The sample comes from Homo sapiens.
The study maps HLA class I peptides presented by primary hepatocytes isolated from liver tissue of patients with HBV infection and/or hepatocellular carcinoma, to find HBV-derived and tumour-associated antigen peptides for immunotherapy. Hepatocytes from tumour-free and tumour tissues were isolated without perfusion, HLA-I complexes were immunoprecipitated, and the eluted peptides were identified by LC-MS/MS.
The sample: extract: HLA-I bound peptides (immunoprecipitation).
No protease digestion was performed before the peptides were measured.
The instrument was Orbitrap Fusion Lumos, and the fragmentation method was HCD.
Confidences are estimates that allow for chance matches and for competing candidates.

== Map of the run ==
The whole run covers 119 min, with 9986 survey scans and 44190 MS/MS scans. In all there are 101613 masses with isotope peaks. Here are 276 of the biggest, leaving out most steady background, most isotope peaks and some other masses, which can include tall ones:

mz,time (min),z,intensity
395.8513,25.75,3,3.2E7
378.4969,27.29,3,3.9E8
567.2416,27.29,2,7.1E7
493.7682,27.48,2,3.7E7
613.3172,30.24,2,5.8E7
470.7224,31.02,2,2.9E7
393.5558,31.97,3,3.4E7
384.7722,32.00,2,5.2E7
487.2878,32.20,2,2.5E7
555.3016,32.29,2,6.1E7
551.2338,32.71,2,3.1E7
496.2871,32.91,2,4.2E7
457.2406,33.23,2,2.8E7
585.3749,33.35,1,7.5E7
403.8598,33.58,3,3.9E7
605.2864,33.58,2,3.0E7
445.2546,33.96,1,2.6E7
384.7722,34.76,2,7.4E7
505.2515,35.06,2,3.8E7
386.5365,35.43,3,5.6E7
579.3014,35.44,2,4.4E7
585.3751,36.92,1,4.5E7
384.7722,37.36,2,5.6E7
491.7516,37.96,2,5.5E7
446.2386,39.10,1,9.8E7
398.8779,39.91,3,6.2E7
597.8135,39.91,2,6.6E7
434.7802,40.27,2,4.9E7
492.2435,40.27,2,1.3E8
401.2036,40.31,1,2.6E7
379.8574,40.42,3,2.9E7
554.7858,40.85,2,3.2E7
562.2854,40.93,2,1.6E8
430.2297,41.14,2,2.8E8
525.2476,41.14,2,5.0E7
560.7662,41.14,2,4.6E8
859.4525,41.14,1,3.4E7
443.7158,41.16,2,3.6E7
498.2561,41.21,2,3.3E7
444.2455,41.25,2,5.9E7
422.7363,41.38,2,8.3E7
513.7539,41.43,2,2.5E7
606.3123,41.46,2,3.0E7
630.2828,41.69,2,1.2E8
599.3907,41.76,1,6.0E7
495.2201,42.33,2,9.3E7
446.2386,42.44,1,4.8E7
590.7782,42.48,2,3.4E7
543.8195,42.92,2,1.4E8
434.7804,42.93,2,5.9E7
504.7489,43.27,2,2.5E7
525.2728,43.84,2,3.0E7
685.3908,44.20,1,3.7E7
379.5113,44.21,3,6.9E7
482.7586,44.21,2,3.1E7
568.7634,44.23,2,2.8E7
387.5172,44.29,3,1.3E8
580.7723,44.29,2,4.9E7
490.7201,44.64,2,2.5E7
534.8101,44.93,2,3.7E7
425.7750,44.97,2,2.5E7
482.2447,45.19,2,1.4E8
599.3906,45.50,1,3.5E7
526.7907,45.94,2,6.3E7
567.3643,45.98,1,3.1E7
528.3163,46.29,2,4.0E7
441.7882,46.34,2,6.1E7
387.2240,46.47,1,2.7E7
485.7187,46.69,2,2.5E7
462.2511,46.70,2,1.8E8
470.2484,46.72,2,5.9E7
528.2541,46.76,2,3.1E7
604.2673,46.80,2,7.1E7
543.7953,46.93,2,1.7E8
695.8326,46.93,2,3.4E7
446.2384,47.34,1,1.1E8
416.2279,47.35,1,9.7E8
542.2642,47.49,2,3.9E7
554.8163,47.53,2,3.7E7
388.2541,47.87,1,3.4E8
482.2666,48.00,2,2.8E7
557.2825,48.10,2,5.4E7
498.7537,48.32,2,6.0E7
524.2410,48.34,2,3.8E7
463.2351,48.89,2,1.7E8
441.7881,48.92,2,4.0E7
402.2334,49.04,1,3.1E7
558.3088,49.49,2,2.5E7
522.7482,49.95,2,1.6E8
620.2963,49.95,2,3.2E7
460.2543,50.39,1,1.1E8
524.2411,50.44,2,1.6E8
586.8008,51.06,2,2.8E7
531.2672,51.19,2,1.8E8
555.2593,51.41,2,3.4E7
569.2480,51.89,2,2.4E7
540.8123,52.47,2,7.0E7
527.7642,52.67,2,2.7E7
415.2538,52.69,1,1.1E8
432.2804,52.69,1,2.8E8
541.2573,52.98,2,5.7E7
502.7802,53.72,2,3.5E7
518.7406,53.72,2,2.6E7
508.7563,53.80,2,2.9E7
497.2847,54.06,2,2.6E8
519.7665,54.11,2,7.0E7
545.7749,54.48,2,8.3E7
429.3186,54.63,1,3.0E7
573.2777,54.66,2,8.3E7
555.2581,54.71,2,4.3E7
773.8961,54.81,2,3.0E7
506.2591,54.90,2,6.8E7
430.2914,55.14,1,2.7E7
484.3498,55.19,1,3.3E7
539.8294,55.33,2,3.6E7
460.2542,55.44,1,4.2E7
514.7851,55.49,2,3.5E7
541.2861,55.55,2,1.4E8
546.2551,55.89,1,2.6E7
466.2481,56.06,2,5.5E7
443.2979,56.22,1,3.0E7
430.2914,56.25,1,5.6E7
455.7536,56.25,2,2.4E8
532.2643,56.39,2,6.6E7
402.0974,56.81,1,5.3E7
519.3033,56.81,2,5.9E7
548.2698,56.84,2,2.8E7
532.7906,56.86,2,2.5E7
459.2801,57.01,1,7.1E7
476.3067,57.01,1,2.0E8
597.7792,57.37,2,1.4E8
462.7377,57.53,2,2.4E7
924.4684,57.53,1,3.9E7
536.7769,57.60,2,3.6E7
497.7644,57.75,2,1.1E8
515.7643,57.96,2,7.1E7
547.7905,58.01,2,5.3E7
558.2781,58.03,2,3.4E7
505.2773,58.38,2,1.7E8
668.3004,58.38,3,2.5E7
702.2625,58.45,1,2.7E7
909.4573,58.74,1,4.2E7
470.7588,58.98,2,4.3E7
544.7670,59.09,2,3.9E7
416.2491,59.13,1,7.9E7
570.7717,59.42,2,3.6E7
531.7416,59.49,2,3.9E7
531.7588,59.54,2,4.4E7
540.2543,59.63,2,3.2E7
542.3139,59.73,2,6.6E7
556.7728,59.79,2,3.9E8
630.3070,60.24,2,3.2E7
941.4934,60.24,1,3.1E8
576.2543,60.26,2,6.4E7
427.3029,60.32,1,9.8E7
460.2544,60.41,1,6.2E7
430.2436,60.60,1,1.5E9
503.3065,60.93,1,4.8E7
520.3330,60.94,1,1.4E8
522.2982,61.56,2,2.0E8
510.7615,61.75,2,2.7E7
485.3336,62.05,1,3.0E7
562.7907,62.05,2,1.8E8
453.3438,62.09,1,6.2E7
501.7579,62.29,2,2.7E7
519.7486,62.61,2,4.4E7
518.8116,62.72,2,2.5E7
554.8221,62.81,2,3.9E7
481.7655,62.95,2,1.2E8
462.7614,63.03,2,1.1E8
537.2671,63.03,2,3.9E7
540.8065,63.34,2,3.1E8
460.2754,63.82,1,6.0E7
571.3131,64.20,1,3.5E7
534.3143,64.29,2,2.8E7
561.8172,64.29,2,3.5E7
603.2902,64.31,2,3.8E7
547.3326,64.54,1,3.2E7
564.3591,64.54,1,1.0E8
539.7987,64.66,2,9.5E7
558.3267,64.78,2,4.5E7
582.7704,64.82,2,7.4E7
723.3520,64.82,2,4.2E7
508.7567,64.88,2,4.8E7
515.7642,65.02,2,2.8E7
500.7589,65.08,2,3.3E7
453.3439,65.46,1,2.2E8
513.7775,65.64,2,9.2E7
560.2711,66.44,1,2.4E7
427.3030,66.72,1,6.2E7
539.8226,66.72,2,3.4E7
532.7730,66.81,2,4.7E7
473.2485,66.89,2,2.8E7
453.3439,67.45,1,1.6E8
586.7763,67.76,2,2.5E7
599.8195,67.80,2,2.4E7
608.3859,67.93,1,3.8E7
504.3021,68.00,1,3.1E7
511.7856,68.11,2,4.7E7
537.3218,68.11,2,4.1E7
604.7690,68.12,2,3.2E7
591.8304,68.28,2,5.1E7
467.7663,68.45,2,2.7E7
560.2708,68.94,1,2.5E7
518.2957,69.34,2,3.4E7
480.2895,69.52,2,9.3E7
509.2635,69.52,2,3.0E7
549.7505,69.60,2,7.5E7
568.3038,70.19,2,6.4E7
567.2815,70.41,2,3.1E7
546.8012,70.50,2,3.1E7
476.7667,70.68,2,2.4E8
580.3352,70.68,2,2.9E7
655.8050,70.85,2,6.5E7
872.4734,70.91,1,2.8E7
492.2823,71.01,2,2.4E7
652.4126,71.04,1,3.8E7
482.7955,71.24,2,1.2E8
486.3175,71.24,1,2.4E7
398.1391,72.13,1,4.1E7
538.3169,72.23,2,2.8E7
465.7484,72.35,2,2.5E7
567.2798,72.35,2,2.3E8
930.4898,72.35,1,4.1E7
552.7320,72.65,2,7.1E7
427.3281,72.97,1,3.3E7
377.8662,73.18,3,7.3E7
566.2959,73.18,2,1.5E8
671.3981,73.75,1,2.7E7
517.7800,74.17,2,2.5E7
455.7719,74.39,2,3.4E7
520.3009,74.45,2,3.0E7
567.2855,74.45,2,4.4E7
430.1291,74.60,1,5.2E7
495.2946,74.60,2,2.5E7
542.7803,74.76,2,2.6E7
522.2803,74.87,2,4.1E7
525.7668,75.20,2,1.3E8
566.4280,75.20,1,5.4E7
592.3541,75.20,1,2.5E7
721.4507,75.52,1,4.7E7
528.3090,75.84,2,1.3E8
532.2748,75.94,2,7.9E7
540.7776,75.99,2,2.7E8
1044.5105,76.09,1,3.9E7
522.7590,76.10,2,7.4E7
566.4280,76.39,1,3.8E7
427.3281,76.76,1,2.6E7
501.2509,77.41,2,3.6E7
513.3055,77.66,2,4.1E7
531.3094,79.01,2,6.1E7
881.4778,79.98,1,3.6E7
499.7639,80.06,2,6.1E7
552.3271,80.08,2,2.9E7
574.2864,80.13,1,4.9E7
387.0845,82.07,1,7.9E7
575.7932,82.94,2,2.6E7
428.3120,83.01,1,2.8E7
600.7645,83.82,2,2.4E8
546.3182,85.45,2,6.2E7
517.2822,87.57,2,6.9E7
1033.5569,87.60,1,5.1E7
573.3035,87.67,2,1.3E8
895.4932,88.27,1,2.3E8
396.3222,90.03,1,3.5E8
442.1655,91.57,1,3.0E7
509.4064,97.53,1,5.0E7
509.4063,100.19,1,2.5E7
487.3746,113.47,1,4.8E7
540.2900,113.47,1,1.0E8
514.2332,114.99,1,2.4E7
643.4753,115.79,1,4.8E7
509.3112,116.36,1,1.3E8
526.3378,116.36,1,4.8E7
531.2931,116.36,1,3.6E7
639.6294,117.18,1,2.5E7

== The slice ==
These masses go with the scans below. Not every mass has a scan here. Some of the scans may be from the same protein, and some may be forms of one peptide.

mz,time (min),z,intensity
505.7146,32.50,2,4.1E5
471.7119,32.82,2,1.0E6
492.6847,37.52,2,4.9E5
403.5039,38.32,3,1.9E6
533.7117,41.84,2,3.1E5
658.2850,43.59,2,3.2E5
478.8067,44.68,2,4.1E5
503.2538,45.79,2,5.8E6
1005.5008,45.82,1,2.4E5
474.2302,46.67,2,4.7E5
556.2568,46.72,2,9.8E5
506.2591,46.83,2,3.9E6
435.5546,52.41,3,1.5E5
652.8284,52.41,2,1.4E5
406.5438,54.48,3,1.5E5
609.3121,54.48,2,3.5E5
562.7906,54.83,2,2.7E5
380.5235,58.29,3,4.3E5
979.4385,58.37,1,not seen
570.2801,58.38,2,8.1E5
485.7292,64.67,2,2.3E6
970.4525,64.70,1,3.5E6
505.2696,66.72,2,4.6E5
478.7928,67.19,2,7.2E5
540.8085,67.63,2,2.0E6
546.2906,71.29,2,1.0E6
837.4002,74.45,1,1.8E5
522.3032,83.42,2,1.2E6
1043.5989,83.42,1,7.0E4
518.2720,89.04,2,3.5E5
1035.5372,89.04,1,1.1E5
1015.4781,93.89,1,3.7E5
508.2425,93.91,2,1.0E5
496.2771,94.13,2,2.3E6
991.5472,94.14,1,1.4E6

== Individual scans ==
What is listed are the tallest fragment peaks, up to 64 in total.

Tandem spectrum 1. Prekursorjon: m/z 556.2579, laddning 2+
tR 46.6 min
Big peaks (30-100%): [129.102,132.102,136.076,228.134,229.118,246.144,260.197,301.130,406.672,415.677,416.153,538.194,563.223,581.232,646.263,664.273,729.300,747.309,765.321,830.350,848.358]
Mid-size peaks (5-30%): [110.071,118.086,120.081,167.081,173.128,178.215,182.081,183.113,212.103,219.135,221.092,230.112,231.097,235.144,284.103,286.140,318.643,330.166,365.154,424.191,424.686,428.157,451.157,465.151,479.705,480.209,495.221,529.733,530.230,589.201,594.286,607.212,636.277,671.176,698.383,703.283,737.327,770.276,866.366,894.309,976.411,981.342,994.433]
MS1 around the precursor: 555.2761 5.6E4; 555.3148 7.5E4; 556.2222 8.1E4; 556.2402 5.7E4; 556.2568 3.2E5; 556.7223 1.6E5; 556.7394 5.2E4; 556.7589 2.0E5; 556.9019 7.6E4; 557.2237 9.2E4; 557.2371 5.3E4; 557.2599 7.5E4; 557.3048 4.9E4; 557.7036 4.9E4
Peptide call: YHDFTTTQV - 99%
Source protein: Amino acid transporter heavy chain SLC3A1 (SLC3A1, Q07837)
Peak identities: 110.071: immonium H, 118.086: y1+, 120.081: immonium F, 136.076: immonium Y, 212.103: TQ-H2O internal, 228.134: y2-H2O+, 229.118: y2-NH3+, 230.112: TQ internal, 246.144: y2+, 301.130: b2+, 330.166: y3-NH3+, 416.153: b3+, 424.686: b7-H2O++, 563.223: b4+, 636.277: a5+, 646.263: b5-H2O+, 664.273: b5+, 737.327: a6+, 747.309: b6-H2O+, 765.321: b6+, 848.358: b7-H2O+, 866.366: b7+, 976.411: b8-H2O+, 994.433: b8+

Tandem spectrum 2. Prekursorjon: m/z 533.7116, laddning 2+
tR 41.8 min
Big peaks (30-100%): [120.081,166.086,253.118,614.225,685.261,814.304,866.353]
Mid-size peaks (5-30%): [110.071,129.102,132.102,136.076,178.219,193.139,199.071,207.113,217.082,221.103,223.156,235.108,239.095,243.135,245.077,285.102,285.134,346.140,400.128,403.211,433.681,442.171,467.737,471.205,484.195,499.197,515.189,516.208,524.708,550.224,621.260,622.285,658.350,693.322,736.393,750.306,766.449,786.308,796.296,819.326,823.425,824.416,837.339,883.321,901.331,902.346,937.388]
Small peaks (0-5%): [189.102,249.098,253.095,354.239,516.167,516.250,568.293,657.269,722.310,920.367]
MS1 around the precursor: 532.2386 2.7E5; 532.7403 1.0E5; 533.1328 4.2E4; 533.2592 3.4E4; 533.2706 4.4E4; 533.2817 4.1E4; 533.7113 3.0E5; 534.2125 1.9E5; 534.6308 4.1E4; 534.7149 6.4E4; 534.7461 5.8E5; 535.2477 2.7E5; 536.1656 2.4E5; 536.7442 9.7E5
Peptide call: M(+15.99)HDVDAESF - 99%
Source protein: Kelch repeat and BTB domain-containing protein 7 (KBTBD7, Q8WVZ9) (or a close relative)
Peak identities: 110.071: immonium H, 120.081: immonium F, 166.086: y1+, 199.071: ES-H2O internal, 217.082: ES internal, 221.103: b2-CH4SO+, 235.108: y2-H2O+, 253.095: HD internal, 253.118: y2+, 285.102: b2+, 400.128: b3+, 442.171: b8-H2O++, 471.205: a4+, 499.197: b4+, 524.708: parent-H2O++, 550.224: b5-CH4SO+, 614.225: b5+, 621.260: b6-CH4SO+, 657.269: a6+, 685.261: b6+, 750.306: b7-CH4SO+, 786.308: a7+, 796.296: b7-H2O+, 814.304: b7+, 837.339: b8-CH4SO+, 883.321: b8-H2O+, 901.331: b8+

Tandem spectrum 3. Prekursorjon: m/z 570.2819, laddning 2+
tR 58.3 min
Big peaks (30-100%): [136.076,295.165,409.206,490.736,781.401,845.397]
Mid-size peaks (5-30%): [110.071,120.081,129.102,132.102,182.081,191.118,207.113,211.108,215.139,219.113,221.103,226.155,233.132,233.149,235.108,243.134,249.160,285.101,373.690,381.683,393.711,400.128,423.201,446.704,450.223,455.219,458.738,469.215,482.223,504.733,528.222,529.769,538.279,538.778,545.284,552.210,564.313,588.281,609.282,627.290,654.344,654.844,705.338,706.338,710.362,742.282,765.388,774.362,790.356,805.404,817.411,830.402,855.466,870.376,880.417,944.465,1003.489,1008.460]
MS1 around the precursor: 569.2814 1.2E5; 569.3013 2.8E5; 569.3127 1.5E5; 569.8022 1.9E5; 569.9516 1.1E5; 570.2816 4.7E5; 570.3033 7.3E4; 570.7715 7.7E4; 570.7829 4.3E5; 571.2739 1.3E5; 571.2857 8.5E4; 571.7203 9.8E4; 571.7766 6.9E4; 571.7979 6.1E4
Peptide call: M(+15.99)HDKVFAYI - 99%
Source protein: Low density lipoprotein receptor adapter protein 1 (LDLRAP1, Q5SW96)
Peak identities: 110.071: immonium H, 120.081: immonium F, 132.102: y1+, 136.076: immonium Y, 191.118: FA-CO internal, 207.113: AY-CO internal, 219.113: FA internal, 221.103: b2-CH4SO+, 235.108: AY internal, 285.101: b2+, 295.165: y2+, 400.128: b3+, 423.201: b7++, 504.733: b8++, 528.222: b4+, 538.279: parent-CH4SO++, 538.778: parent-CH4SO++ iso1, 609.282: b5-H2O+, 627.290: b5+, 710.362: b6-CH4SO+, 774.362: b6+, 781.401: b7-CH4SO+, 845.397: b7+, 855.466: y7+, 944.465: b8-CH4SO+, 1008.460: b8+

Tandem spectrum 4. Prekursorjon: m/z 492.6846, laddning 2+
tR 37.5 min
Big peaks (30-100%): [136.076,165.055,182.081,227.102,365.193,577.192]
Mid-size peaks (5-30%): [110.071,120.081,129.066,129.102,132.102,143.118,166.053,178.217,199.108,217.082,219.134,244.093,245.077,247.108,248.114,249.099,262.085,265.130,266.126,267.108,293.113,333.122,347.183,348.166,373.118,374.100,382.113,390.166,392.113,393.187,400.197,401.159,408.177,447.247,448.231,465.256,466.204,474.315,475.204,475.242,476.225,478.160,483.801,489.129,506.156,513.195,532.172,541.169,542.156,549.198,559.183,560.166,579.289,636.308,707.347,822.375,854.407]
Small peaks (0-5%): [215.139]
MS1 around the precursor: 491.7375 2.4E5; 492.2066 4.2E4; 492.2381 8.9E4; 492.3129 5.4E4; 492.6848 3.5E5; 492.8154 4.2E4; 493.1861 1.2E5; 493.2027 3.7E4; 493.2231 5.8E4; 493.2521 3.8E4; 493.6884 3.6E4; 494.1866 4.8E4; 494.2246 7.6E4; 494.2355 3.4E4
Peptide call: DEM(+15.99)NAPEY - 99%
Source protein: Centrosomal protein of 162 kDa (CEP162, Q5TB80)
Peak identities: 136.076: immonium Y, 182.081: y1+, 199.108: PE-CO internal, 217.082: a2+, 227.102: PE internal, 245.077: b2+, 262.085: M(+15.99)N internal, 293.113: y2-H2O+, 333.122: M(+15.99)NA internal, 374.100: b3-H2O+, 390.166: y3-H2O+, 392.113: b3+, 408.177: y3+, 478.160: a4+, 489.129: b4-NH3+, 506.156: b4+, 513.195: b5-CH4SO+, 549.198: a5+, 559.183: b5-H2O+, 560.166: b5-NH3+, 577.192: b5+

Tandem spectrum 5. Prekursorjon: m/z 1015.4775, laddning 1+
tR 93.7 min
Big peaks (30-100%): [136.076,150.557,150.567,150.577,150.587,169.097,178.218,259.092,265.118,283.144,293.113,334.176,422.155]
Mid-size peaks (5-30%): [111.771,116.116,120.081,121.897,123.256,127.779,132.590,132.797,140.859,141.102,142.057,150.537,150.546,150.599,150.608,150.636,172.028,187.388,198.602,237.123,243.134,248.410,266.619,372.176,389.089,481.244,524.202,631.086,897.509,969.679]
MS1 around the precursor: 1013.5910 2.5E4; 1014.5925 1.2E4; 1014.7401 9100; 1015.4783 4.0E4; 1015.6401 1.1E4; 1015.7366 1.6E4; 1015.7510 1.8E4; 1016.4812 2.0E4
Peptide call: YEELFPAF - 99%
Source protein: Alpha-soluble NSF attachment protein (NAPA, P54920)
Peak identities: 120.081: immonium F, 136.076: immonium Y, 237.123: y2+, 265.118: a2+, 293.113: b2+, 334.176: y3+, 372.176: EEL internal, 422.155: b3+, 481.244: y4+

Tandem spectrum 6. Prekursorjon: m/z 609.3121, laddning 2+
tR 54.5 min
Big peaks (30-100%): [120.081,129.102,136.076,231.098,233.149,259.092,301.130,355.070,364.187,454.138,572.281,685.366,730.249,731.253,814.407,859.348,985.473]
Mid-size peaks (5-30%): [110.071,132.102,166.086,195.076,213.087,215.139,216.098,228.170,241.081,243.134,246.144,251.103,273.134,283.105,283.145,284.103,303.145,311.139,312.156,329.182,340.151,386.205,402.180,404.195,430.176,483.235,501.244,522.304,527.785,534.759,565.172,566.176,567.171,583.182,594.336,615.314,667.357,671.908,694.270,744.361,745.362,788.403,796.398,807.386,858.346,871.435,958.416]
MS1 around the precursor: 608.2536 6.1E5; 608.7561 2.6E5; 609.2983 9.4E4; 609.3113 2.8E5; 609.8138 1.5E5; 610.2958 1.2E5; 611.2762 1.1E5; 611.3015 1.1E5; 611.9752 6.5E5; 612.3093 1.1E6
Peptide call: YHTVAIEGNTL - 99%
Source protein: Protein adenylyltransferase FICD (FICD, Q9BVA6)
Peak identities: 110.071: immonium H, 132.102: y1+, 136.076: immonium Y, 215.139: y2-H2O+, 233.149: y2+, 273.134: a2+, 301.130: b2+, 329.182: y3-H2O+, 386.205: y4-H2O+, 402.180: b3+, 483.235: b4-H2O+, 501.244: b4+, 527.785: y10++, 534.759: b10-H2O++, 572.281: b5+, 667.357: b6-H2O+, 685.366: b6+, 796.398: b7-H2O+, 814.407: b7+, 871.435: b8+, 985.473: b9+

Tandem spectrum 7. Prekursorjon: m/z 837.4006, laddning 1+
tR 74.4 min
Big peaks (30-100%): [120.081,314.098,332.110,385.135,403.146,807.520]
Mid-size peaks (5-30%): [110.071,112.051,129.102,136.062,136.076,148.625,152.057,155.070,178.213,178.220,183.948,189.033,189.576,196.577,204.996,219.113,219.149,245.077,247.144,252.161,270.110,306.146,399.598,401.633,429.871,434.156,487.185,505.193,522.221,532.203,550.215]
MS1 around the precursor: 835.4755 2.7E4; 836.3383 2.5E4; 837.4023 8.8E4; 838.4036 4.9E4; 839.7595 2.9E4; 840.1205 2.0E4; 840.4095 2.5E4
Peptide call: DESAFVGL - 90%
Source protein: Leucine-rich repeats and immunoglobulin-like domains protein 2 (LRIG2, O94898)
Peak identities: 120.081: immonium F, 245.077: b2+, 306.146: SAF internal, 332.110: b3+, 385.135: b4-H2O+, 403.146: b4+, 522.221: a5+, 532.203: b5-H2O+, 550.215: b5+

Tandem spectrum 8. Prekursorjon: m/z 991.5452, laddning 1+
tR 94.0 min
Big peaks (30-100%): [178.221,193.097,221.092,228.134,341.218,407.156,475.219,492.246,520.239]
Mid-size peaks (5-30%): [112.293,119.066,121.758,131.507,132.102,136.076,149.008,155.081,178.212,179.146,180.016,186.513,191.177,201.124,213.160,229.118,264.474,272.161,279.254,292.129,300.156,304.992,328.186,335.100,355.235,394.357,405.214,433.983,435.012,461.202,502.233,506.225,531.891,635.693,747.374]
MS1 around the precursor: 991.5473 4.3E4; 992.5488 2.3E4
Peptide call: GYADIVQLL - 99%
Source protein: Osteoclast-stimulating factor 1 (OSTF1, Q92882)
Peak identities: 132.102: y1+, 136.076: immonium Y, 193.097: a2+, 221.092: b2+, 292.129: b3+, 300.156: ADI internal, 328.186: DIV internal, 341.218: IVQ internal, 355.235: y3-H2O+, 407.156: b4+, 492.246: a5+, 502.233: b5-H2O+, 520.239: b5+, 747.374: b7+

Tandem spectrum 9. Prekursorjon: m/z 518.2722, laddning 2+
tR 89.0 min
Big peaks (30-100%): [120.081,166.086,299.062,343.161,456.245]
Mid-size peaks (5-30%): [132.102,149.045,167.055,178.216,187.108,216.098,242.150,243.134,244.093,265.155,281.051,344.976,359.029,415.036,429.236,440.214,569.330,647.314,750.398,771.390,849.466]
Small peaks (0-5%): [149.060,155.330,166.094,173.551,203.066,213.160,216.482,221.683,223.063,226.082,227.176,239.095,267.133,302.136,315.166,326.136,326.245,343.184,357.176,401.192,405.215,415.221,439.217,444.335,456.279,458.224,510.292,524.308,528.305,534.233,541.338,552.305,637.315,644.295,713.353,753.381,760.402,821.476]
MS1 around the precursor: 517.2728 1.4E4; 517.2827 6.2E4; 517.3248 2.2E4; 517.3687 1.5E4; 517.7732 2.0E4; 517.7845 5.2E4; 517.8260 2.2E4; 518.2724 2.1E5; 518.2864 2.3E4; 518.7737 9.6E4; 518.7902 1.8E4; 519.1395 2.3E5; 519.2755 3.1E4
Peptide call: NEVLLSDVF - 99%
Source protein: Brefeldin A-inhibited guanine nucleotide-exchange protein 2 (ARFGEF2, Q9Y6D5)
Peak identities: 120.081: immonium F, 166.086: y1+, 203.066: SD internal, 213.160: VL internal, 216.098: a2+, 226.082: b2-H2O+, 227.176: LL internal, 244.093: b2+, 265.155: y2+, 302.136: SDV internal, 315.166: a3+, 326.136: b3-NH3+, 326.245: VLL internal, 343.161: b3+, 415.221: LSDV internal, 429.236: LLSD internal, 439.217: b4-NH3+, 456.245: b4+, 541.338: a5+, 552.305: b5-NH3+, 569.330: b5+, 753.381: b7-H2O+, 771.390: b7+

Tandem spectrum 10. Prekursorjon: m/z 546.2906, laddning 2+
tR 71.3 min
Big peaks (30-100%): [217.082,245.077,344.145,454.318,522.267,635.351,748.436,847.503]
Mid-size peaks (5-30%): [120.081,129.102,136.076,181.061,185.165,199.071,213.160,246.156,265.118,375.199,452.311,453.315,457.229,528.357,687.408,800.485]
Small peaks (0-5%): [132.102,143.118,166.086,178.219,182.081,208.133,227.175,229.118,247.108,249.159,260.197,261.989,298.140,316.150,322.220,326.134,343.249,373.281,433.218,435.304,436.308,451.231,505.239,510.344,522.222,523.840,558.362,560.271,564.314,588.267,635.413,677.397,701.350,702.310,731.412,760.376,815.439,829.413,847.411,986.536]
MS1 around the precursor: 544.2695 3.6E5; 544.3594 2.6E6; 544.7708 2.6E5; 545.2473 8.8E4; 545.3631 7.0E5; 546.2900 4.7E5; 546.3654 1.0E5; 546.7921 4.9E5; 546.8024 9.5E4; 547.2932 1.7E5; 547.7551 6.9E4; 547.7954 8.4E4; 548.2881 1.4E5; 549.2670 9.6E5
Peptide call: DEVLLFERA - 99%
Source protein: Ras-related GTP-binding protein A (RRAGA, Q7L523) (or a close relative)
Peak identities: 120.081: immonium F, 185.165: VL-CO internal, 213.160: VL internal, 217.082: a2+, 227.175: LL internal, 229.118: EV internal, 245.077: b2+, 246.156: y2+, 316.150: a3+, 326.134: b3-H2O+, 344.145: b3+, 375.199: y3+, 433.218: FER internal, 457.229: b4+, 505.239: y4-NH3+, 522.267: y4+, 635.351: y5+, 731.412: y6-NH3+, 748.436: y6+, 847.503: y7+

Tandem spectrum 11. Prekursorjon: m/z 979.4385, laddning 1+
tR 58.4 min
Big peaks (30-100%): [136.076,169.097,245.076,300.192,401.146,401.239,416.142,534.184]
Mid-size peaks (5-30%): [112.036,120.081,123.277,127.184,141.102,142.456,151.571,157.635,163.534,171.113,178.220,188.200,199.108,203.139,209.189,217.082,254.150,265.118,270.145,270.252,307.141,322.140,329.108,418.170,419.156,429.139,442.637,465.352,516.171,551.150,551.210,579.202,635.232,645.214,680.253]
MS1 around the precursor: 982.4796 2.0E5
Peptide call: DENGYTPAL - 99%
Source protein: Serine/threonine-protein phosphatase 6 regulatory ankyrin repeat subunit A (ANKRD28, O15084)
Peak identities: 136.076: immonium Y, 203.139: y2+, 217.082: a2+, 245.076: b2+, 270.145: TPA internal, 300.192: y3+, 322.140: GYT internal, 401.239: y4+, 416.142: b4+, 551.210: a5+, 579.202: b5+, 680.253: b6+

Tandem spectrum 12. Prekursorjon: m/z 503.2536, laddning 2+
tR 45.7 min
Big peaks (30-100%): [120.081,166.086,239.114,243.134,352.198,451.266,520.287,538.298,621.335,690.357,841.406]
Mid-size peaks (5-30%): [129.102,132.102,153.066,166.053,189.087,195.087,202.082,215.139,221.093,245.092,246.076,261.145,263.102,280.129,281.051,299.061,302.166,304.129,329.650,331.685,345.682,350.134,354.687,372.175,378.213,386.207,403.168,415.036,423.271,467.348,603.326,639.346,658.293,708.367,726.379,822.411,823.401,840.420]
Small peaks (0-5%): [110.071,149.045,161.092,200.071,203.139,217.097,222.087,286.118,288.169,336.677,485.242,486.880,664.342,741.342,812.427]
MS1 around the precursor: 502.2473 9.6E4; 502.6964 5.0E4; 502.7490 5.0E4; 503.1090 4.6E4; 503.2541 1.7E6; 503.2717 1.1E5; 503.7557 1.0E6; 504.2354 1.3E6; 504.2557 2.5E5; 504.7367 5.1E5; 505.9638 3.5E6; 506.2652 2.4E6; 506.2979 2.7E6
Peptide call: THIVSTSNF - 99%
Source protein: Protein transport protein Sec31A (SEC31A, O94979)
Peak identities: 110.071: immonium H, 120.081: immonium F, 161.092: ST-CO internal, 166.086: y1+, 189.087: ST internal, 202.082: SN internal, 239.114: b2+, 263.102: y2-NH3+, 280.129: y2+, 350.134: y3-NH3+, 352.198: b3+, 354.687: b7-H2O++, 423.271: a4+, 451.266: b4+, 520.287: b5-H2O+, 538.298: b5+, 621.335: b6-H2O+, 639.346: b6+, 708.367: b7-H2O+, 726.379: b7+, 812.427: a8+, 822.411: b8-H2O+, 823.401: b8-NH3+, 840.420: b8+

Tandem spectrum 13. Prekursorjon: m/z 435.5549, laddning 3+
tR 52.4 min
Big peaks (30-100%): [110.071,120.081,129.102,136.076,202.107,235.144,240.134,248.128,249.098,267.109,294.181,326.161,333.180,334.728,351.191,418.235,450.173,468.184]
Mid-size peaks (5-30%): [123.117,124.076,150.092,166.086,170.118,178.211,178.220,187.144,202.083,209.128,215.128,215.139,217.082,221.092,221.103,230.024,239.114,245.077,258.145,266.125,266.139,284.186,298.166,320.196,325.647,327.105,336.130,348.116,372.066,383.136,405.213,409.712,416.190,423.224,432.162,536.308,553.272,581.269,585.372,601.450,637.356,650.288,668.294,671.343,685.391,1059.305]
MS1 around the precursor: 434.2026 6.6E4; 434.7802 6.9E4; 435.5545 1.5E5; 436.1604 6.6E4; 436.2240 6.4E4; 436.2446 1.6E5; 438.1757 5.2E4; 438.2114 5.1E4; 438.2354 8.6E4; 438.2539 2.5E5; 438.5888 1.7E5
Peptide call: EHSNLSTLEKF - 99%
Source protein: Excitatory amino acid transporter 3 (SLC1A1, P43005)
Peak identities: 110.071: immonium H, 120.081: immonium F, 166.086: y1+, 239.114: a2+, 249.098: b2-H2O+, 267.109: b2+, 294.181: y2+, 325.647: b6-H2O++, 336.130: b3-H2O+, 405.213: y3-H2O+, 423.224: y3+, 450.173: b4-H2O+, 468.184: b4+, 536.308: y4+, 553.272: a5+, 581.269: b5+, 637.356: y5+, 650.288: b6-H2O+, 668.294: b6+

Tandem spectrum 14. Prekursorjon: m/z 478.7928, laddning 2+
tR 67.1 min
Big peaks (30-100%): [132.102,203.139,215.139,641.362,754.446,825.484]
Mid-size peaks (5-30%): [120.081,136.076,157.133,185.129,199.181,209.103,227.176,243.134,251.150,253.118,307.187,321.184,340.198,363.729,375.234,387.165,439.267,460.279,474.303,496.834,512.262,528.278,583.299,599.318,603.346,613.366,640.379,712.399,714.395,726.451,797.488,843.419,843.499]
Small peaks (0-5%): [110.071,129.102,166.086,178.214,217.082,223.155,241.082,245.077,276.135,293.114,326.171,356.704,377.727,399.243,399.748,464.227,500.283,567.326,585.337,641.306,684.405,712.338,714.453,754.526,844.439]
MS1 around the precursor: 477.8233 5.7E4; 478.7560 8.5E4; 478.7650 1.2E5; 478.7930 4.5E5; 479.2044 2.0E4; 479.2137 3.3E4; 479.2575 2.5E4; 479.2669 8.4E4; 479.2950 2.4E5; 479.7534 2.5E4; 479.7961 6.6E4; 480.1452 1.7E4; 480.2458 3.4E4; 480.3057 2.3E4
Peptide call: IEREILAL - 99%
Source protein: Phosphoenolpyruvate carboxykinase, cytosolic [GTP] (PCK1, P35558)
Peak identities: 132.102: y1+, 185.129: y2-H2O+, 199.181: IL-CO internal, 203.139: y2+, 215.139: a2+, 227.176: IL internal, 243.134: b2+, 321.184: b5++, 377.727: b6++, 500.283: a4+, 528.278: b4+, 613.366: a5+, 641.362: b5+, 714.453: y6+, 726.451: a6+, 754.446: b6+, 797.488: a7+, 825.484: b7+, 843.499: y7+

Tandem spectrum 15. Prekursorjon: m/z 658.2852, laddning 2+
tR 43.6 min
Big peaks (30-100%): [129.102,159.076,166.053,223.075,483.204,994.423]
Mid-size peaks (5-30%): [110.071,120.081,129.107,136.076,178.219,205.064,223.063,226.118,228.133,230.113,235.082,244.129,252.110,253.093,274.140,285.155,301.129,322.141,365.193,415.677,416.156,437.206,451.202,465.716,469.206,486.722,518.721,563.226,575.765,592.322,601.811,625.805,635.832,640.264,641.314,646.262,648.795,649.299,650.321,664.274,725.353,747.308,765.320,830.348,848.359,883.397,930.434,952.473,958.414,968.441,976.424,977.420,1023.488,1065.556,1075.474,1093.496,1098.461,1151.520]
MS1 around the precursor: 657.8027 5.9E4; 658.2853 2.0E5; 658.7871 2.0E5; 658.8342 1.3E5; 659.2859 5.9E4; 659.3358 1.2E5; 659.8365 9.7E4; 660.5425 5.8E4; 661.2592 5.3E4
Against scan 1, the neutral mass is about 204.05 Da heavier. The peaks in common include scan 1's b2+, b3+, b4+, b5+, b6+ and b8+. Moved by the same mass: that scan's y1+ to 322.141 (y3+ here).
Peptide call: YHDFTTTQVGM(+15.99) - 99%
Source protein: Amino acid transporter heavy chain SLC3A1 (SLC3A1, Q07837)
Peak identities: 110.071: immonium H, 120.081: immonium F, 136.076: immonium Y, 159.076: y2-CH4SO+, 166.053: y1+, 205.064: y2-H2O+, 223.075: y2+, 228.133: QV internal, 230.113: TQ internal, 253.093: HD internal, 285.155: QVG internal, 301.129: b2+, 322.141: y3+, 416.156: b3+, 563.226: b4+, 575.765: b10++, 646.262: b5-H2O+, 664.274: b5+, 747.308: b6-H2O+, 765.320: b6+, 848.359: b7-H2O+, 883.397: y8-NH3+, 976.424: b8-H2O+, 977.420: b8-H2O+ iso1, 994.423: b8+, 1075.474: b9-H2O+, 1093.496: b9+
Probably co-isolated: NHINITQSDKF/2 at m/z 658.83, with 252.110: b2+, 365.193: b3+, 592.322: b5+, 952.473: y8+, 1023.488: b9+, 1065.556: y9+

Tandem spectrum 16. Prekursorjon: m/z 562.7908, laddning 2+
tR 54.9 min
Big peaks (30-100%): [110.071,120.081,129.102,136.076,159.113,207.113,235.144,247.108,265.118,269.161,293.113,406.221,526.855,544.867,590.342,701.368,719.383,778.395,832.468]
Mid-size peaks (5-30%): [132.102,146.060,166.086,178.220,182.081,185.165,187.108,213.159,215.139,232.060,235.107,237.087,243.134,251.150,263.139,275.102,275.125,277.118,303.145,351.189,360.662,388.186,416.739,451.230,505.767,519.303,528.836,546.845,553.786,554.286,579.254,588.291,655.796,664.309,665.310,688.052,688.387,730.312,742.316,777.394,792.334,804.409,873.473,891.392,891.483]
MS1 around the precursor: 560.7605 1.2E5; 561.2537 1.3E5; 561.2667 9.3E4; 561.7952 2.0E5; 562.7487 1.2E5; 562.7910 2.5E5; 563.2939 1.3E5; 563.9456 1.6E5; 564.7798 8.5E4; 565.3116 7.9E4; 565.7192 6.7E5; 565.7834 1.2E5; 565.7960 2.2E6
Peptide call: EYLEAIHHL - 99%
Source protein: Thymidine kinase 2, mitochondrial (TK2, O00142)
Peak identities: 110.071: immonium H, 132.102: y1+, 136.076: immonium Y, 215.139: LE-CO internal, 243.134: LE internal, 251.150: y2-H2O+, 265.118: a2+, 269.161: y2+, 275.102: b2-H2O+, 275.125: HH internal, 293.113: b2+, 351.189: y6-H2O++, 388.186: b3-H2O+, 406.221: y3+, 416.739: y7++, 451.230: EAIH internal, 519.303: y4+, 553.786: parent-H2O++, 554.286: parent-H2O++ iso1, 590.342: y5+, 701.368: y6-H2O+, 719.383: y6+, 832.468: y7+

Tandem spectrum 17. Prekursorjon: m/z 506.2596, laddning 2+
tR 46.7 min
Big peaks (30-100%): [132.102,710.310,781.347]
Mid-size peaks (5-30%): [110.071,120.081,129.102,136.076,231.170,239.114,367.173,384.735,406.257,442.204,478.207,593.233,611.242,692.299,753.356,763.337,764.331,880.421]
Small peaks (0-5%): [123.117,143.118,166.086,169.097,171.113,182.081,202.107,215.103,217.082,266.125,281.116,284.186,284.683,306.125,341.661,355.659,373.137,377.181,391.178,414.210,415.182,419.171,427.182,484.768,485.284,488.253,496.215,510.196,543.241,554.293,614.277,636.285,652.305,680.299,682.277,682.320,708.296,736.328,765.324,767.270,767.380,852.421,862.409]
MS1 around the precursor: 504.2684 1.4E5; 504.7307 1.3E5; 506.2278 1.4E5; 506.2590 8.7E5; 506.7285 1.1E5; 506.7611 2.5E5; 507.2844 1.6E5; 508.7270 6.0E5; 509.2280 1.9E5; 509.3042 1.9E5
Peptide call: THQEDVAVI - 99%
Source protein: CD5 antigen-like (CD5L, O43866)
Peak identities: 110.071: immonium H, 132.102: y1+, 143.118: VA-CO internal, 171.113: VA internal, 215.103: DV internal, 231.170: y2+, 239.114: b2+, 266.125: HQ internal, 306.125: b5++, 355.659: b6++, 367.173: b3+, 373.137: QED internal, 391.178: b7++, 415.182: EDVA internal, 478.207: b4-H2O+, 496.215: b4+, 510.196: HQED internal, 593.233: b5-H2O+, 611.242: b5+, 682.320: a6+, 692.299: b6-H2O+, 710.310: b6+, 753.356: a7+, 763.337: b7-H2O+, 781.347: b7+, 852.421: a8+, 862.409: b8-H2O+, 880.421: b8+

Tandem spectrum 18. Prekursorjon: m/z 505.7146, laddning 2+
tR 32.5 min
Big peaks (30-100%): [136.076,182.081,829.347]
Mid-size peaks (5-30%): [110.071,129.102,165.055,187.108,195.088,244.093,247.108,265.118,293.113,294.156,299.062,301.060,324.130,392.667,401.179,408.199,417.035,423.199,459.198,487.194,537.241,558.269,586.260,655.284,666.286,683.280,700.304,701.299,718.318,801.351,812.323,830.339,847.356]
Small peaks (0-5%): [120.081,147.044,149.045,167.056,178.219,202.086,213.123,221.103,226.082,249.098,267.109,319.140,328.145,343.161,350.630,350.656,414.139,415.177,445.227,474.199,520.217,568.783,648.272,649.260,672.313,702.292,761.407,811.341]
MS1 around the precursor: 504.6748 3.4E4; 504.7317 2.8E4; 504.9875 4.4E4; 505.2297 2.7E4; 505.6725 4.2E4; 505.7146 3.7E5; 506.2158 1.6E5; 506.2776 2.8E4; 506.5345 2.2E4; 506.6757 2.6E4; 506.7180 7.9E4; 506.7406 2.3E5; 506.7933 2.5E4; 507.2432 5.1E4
Peptide call: YEGHVNEY - 99%
Source protein: DDB1- and CUL4-associated factor 4 (DCAF4, Q8WV16)
Peak identities: 110.071: immonium H, 136.076: immonium Y, 182.081: y1+, 195.088: GH internal, 226.082: NE-H2O internal, 244.093: NE internal, 265.118: a2+, 293.113: b2+, 294.156: GHV internal, 324.130: EGH internal, 343.161: VNE internal, 350.656: b6++, 408.199: GHVN internal, 415.177: b7++, 423.199: EGHV internal, 459.198: a4+, 487.194: b4+, 558.269: a5+, 586.260: b5+, 672.313: a6+, 683.280: b6-NH3+, 700.304: b6+, 718.318: y6+, 801.351: a7+, 811.341: b7-H2O+, 812.323: b7-NH3+, 829.347: b7+, 830.339: y7-NH3+, 847.356: y7+

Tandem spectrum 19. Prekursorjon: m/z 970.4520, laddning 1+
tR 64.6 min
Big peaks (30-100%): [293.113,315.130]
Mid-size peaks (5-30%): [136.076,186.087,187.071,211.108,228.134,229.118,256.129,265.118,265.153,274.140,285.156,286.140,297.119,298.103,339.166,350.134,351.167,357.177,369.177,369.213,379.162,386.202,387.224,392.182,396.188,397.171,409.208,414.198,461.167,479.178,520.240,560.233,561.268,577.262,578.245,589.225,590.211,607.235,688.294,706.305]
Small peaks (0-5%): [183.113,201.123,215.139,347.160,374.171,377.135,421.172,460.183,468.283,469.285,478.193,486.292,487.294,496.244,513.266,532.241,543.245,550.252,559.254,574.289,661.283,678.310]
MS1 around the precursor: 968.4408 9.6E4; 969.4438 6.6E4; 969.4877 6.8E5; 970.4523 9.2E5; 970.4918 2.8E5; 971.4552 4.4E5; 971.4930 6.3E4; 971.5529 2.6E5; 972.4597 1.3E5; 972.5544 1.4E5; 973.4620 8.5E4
Peptide call: YEVQGEVF - 99%
Source protein: C-reactive protein (CRP, P02741)
Peak identities: 136.076: immonium Y, 265.118: a2+, 265.153: y2+, 285.156: VQG internal, 286.140: GEV internal, 293.113: b2+, 297.119: QGE-H2O internal, 315.130: QGE internal, 339.166: EVQ-H2O internal, 357.177: EVQ internal, 392.182: b3+, 414.198: EVQG internal, 520.240: b4+, 559.254: b5-H2O+, 560.233: b5-NH3+, 561.268: y5-H2O+, 577.262: b5+, 678.310: a6+, 688.294: b6-H2O+, 706.305: b6+

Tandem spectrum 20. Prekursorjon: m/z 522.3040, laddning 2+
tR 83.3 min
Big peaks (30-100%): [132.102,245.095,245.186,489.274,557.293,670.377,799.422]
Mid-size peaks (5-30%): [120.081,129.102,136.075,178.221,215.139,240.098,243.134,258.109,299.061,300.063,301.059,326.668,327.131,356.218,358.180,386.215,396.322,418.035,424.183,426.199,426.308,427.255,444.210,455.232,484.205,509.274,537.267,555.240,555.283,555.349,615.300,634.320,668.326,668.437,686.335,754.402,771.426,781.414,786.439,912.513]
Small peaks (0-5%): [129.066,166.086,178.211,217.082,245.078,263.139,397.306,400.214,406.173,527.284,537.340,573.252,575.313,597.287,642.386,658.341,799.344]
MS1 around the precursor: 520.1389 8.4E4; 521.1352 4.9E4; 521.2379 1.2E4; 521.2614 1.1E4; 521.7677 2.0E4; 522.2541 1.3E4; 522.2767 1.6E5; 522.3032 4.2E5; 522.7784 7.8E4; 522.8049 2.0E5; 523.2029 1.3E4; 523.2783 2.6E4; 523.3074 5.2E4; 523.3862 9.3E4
Peptide call: DEKALIEIL - 99%
Source protein: Annexin A6 (ANXA6, P08133)
Peak identities: 132.102: y1+, 215.139: IE-CO internal, 217.082: a2+, 243.134: IE internal, 245.078: b2+, 245.186: y2+, 356.218: y3-H2O+, 400.214: b7++, 426.199: b4-H2O+, 426.308: KALI internal, 427.255: ALIE internal, 444.210: b4+, 557.293: b5+, 642.386: a6+, 670.377: b6+, 771.426: a7+, 781.414: b7-H2O+, 799.422: b7+, 912.513: b8+

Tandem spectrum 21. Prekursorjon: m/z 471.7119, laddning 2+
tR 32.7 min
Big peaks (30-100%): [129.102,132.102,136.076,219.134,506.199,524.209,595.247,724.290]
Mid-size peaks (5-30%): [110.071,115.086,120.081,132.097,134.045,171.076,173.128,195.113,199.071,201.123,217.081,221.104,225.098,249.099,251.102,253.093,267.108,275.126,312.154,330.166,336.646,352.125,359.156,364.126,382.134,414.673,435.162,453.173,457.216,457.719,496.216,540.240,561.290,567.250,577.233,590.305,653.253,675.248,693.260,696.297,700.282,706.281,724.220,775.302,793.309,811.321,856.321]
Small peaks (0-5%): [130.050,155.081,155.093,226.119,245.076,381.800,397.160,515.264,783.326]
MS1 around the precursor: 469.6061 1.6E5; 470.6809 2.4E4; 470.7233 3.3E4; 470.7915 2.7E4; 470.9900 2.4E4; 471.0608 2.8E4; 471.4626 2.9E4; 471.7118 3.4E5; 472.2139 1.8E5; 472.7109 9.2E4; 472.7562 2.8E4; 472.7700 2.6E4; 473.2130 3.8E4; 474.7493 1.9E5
Peptide call: EHDAAAESL - 99%
Source protein: Suppressor of IKBKE 1 (SIKE1, Q9BRV8)
Peak identities: 110.071: immonium H, 132.102: y1+, 199.071: ES-H2O internal, 201.123: y2-H2O+, 217.081: ES internal, 219.134: y2+, 225.098: HD-CO internal, 249.099: b2-H2O+, 253.093: HD internal, 267.108: b2+, 330.166: y3-H2O+, 359.156: AAES internal, 364.126: b3-H2O+, 382.134: b3+, 397.160: b8-H2O++, 435.162: b4-H2O+, 453.173: b4+, 496.216: a5+, 506.199: b5-H2O+, 524.209: b5+, 561.290: y6+, 567.250: a6+, 577.233: b6-H2O+, 595.247: b6+, 696.297: a7+, 706.281: b7-H2O+, 724.290: b7+, 783.326: a8+, 793.309: b8-H2O+, 811.321: b8+

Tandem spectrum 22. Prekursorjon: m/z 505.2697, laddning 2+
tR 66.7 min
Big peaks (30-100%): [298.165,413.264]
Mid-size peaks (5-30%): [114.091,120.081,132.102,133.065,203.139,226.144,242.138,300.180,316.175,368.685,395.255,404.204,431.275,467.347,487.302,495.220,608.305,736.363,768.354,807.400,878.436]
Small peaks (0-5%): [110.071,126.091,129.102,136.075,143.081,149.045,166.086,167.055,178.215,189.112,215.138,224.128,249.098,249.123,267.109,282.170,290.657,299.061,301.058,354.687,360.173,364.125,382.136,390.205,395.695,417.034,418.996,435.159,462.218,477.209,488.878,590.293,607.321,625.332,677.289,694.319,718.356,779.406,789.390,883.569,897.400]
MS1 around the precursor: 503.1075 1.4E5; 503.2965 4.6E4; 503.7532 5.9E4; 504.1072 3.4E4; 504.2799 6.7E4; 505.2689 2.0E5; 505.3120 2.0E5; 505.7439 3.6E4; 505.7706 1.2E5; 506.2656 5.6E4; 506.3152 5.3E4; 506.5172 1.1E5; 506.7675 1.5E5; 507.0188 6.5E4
Peptide call: EHDLLQAAL - 99%
Source protein: Kelch-like protein 36 (KLHL36, Q8N4N3)
Peak identities: 110.071: immonium H, 114.091: y1-H2O+, 132.102: y1+, 203.139: y2+, 249.098: b2-H2O+, 267.109: b2+, 360.173: b6-NH3++, 364.125: b3-H2O+, 368.685: b6++, 382.136: b3+, 404.204: b7++, 477.209: b4-H2O+, 495.220: b4+, 590.293: b5-H2O+, 608.305: b5+, 718.356: b6-H2O+, 736.363: b6+, 779.406: a7+, 789.390: b7-H2O+, 807.400: b7+, 878.436: b8+

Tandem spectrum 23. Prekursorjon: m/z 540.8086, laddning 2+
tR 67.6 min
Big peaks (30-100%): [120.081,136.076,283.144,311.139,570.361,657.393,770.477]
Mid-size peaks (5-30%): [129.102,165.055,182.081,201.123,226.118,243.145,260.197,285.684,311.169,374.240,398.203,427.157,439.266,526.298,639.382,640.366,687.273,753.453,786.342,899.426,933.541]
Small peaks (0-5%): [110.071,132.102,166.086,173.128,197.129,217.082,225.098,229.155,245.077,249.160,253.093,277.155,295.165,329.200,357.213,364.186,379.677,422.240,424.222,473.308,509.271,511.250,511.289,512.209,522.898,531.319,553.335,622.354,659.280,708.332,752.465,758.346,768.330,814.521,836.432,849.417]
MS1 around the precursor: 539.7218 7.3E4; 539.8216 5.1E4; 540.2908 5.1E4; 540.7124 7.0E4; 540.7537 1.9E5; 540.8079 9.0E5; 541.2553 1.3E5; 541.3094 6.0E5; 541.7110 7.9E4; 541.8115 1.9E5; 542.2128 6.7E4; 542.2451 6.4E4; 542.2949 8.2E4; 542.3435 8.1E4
Peptide call: FYISPVNKL - 99%
Source protein: Late secretory pathway protein AVL9 homolog (AVL9, Q8NBF6)
Peak identities: 120.081: immonium F, 132.102: y1+, 136.076: immonium Y, 173.128: IS-CO internal, 197.129: PV internal, 201.123: IS internal, 243.145: NK internal, 249.160: YI-CO internal, 260.197: y2+, 277.155: YI internal, 283.144: a2+, 285.684: y5++, 311.139: b2+, 311.169: PVN internal, 329.200: y6++, 357.213: y3-NH3+, 364.186: YIS internal, 374.240: y3+, 398.203: SPVN internal, 424.222: b3+, 439.266: PVNK internal, 473.308: y4+, 511.250: b4+, 553.335: y5-NH3+, 570.361: y5+, 639.382: y6-H2O+, 640.366: y6-NH3+, 657.393: y6+, 752.465: y7-H2O+, 753.453: y7-NH3+, 770.477: y7+, 933.541: y8+

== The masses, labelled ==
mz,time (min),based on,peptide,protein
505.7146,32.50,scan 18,YEGHVNEY,DCAF4
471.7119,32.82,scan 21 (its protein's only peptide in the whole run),EHDAAAESL,SIKE1 (rests on one peptide)
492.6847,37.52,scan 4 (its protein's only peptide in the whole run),DEM(+15.99)NAPEY,CEP162 (rests on one peptide)
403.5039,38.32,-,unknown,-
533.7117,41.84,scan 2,M(+15.99)HDVDAESF,KBTBD7 (or a close relative)
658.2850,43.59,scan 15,YHDFTTTQVGM(+15.99),SLC3A1
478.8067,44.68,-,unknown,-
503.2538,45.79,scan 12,THIVSTSNF,SEC31A
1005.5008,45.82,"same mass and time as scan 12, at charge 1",THIVSTSNF,SEC31A
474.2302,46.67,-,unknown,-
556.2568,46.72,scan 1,YHDFTTTQV,SLC3A1
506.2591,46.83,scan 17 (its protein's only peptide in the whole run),THQEDVAVI,CD5L (rests on one peptide)
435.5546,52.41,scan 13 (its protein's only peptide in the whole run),EHSNLSTLEKF,SLC1A1 (rests on one peptide)
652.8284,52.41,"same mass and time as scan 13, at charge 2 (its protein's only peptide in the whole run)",EHSNLSTLEKF,SLC1A1 (rests on one peptide)
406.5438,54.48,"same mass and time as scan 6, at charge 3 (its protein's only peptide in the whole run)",YHTVAIEGNTL,FICD (rests on one peptide)
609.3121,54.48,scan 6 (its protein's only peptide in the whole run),YHTVAIEGNTL,FICD (rests on one peptide)
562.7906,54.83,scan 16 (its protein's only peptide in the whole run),EYLEAIHHL,TK2 (rests on one peptide)
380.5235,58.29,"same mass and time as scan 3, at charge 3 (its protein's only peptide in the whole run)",M(+15.99)HDKVFAYI,LDLRAP1 (rests on one peptide)
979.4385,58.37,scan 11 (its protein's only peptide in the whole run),DENGYTPAL,ANKRD28 (rests on one peptide)
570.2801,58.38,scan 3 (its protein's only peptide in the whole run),M(+15.99)HDKVFAYI,LDLRAP1 (rests on one peptide)
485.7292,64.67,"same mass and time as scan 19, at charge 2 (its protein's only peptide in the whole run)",YEVQGEVF,CRP (rests on one peptide)
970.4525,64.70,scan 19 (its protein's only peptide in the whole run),YEVQGEVF,CRP (rests on one peptide)
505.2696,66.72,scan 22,EHDLLQAAL,KLHL36
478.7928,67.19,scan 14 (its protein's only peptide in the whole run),IEREILAL,PCK1 (rests on one peptide)
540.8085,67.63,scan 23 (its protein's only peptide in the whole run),FYISPVNKL,AVL9 (rests on one peptide)
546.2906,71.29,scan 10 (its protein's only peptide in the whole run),DEVLLFERA,RRAGA (or a close relative) (rests on one peptide)
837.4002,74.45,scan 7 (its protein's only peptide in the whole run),DESAFVGL,LRIG2 (rests on one peptide)
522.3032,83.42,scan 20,DEKALIEIL,ANXA6
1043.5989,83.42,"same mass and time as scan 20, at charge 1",DEKALIEIL,ANXA6
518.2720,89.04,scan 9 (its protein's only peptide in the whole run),NEVLLSDVF,ARFGEF2 (rests on one peptide)
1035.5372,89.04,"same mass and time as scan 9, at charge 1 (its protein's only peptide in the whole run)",NEVLLSDVF,ARFGEF2 (rests on one peptide)
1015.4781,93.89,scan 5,YEELFPAF,NAPA
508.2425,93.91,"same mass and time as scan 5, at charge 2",YEELFPAF,NAPA
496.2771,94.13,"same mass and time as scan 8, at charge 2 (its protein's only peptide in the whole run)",GYADIVQLL,OSTF1 (rests on one peptide)
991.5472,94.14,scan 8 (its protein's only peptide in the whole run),GYADIVQLL,OSTF1 (rests on one peptide)

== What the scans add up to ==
- Scans 1 and 15: 2 peptides of Amino acid transporter heavy chain SLC3A1 (SLC3A1, Q07837). These scans cover residues 347-357 of its 685 residues.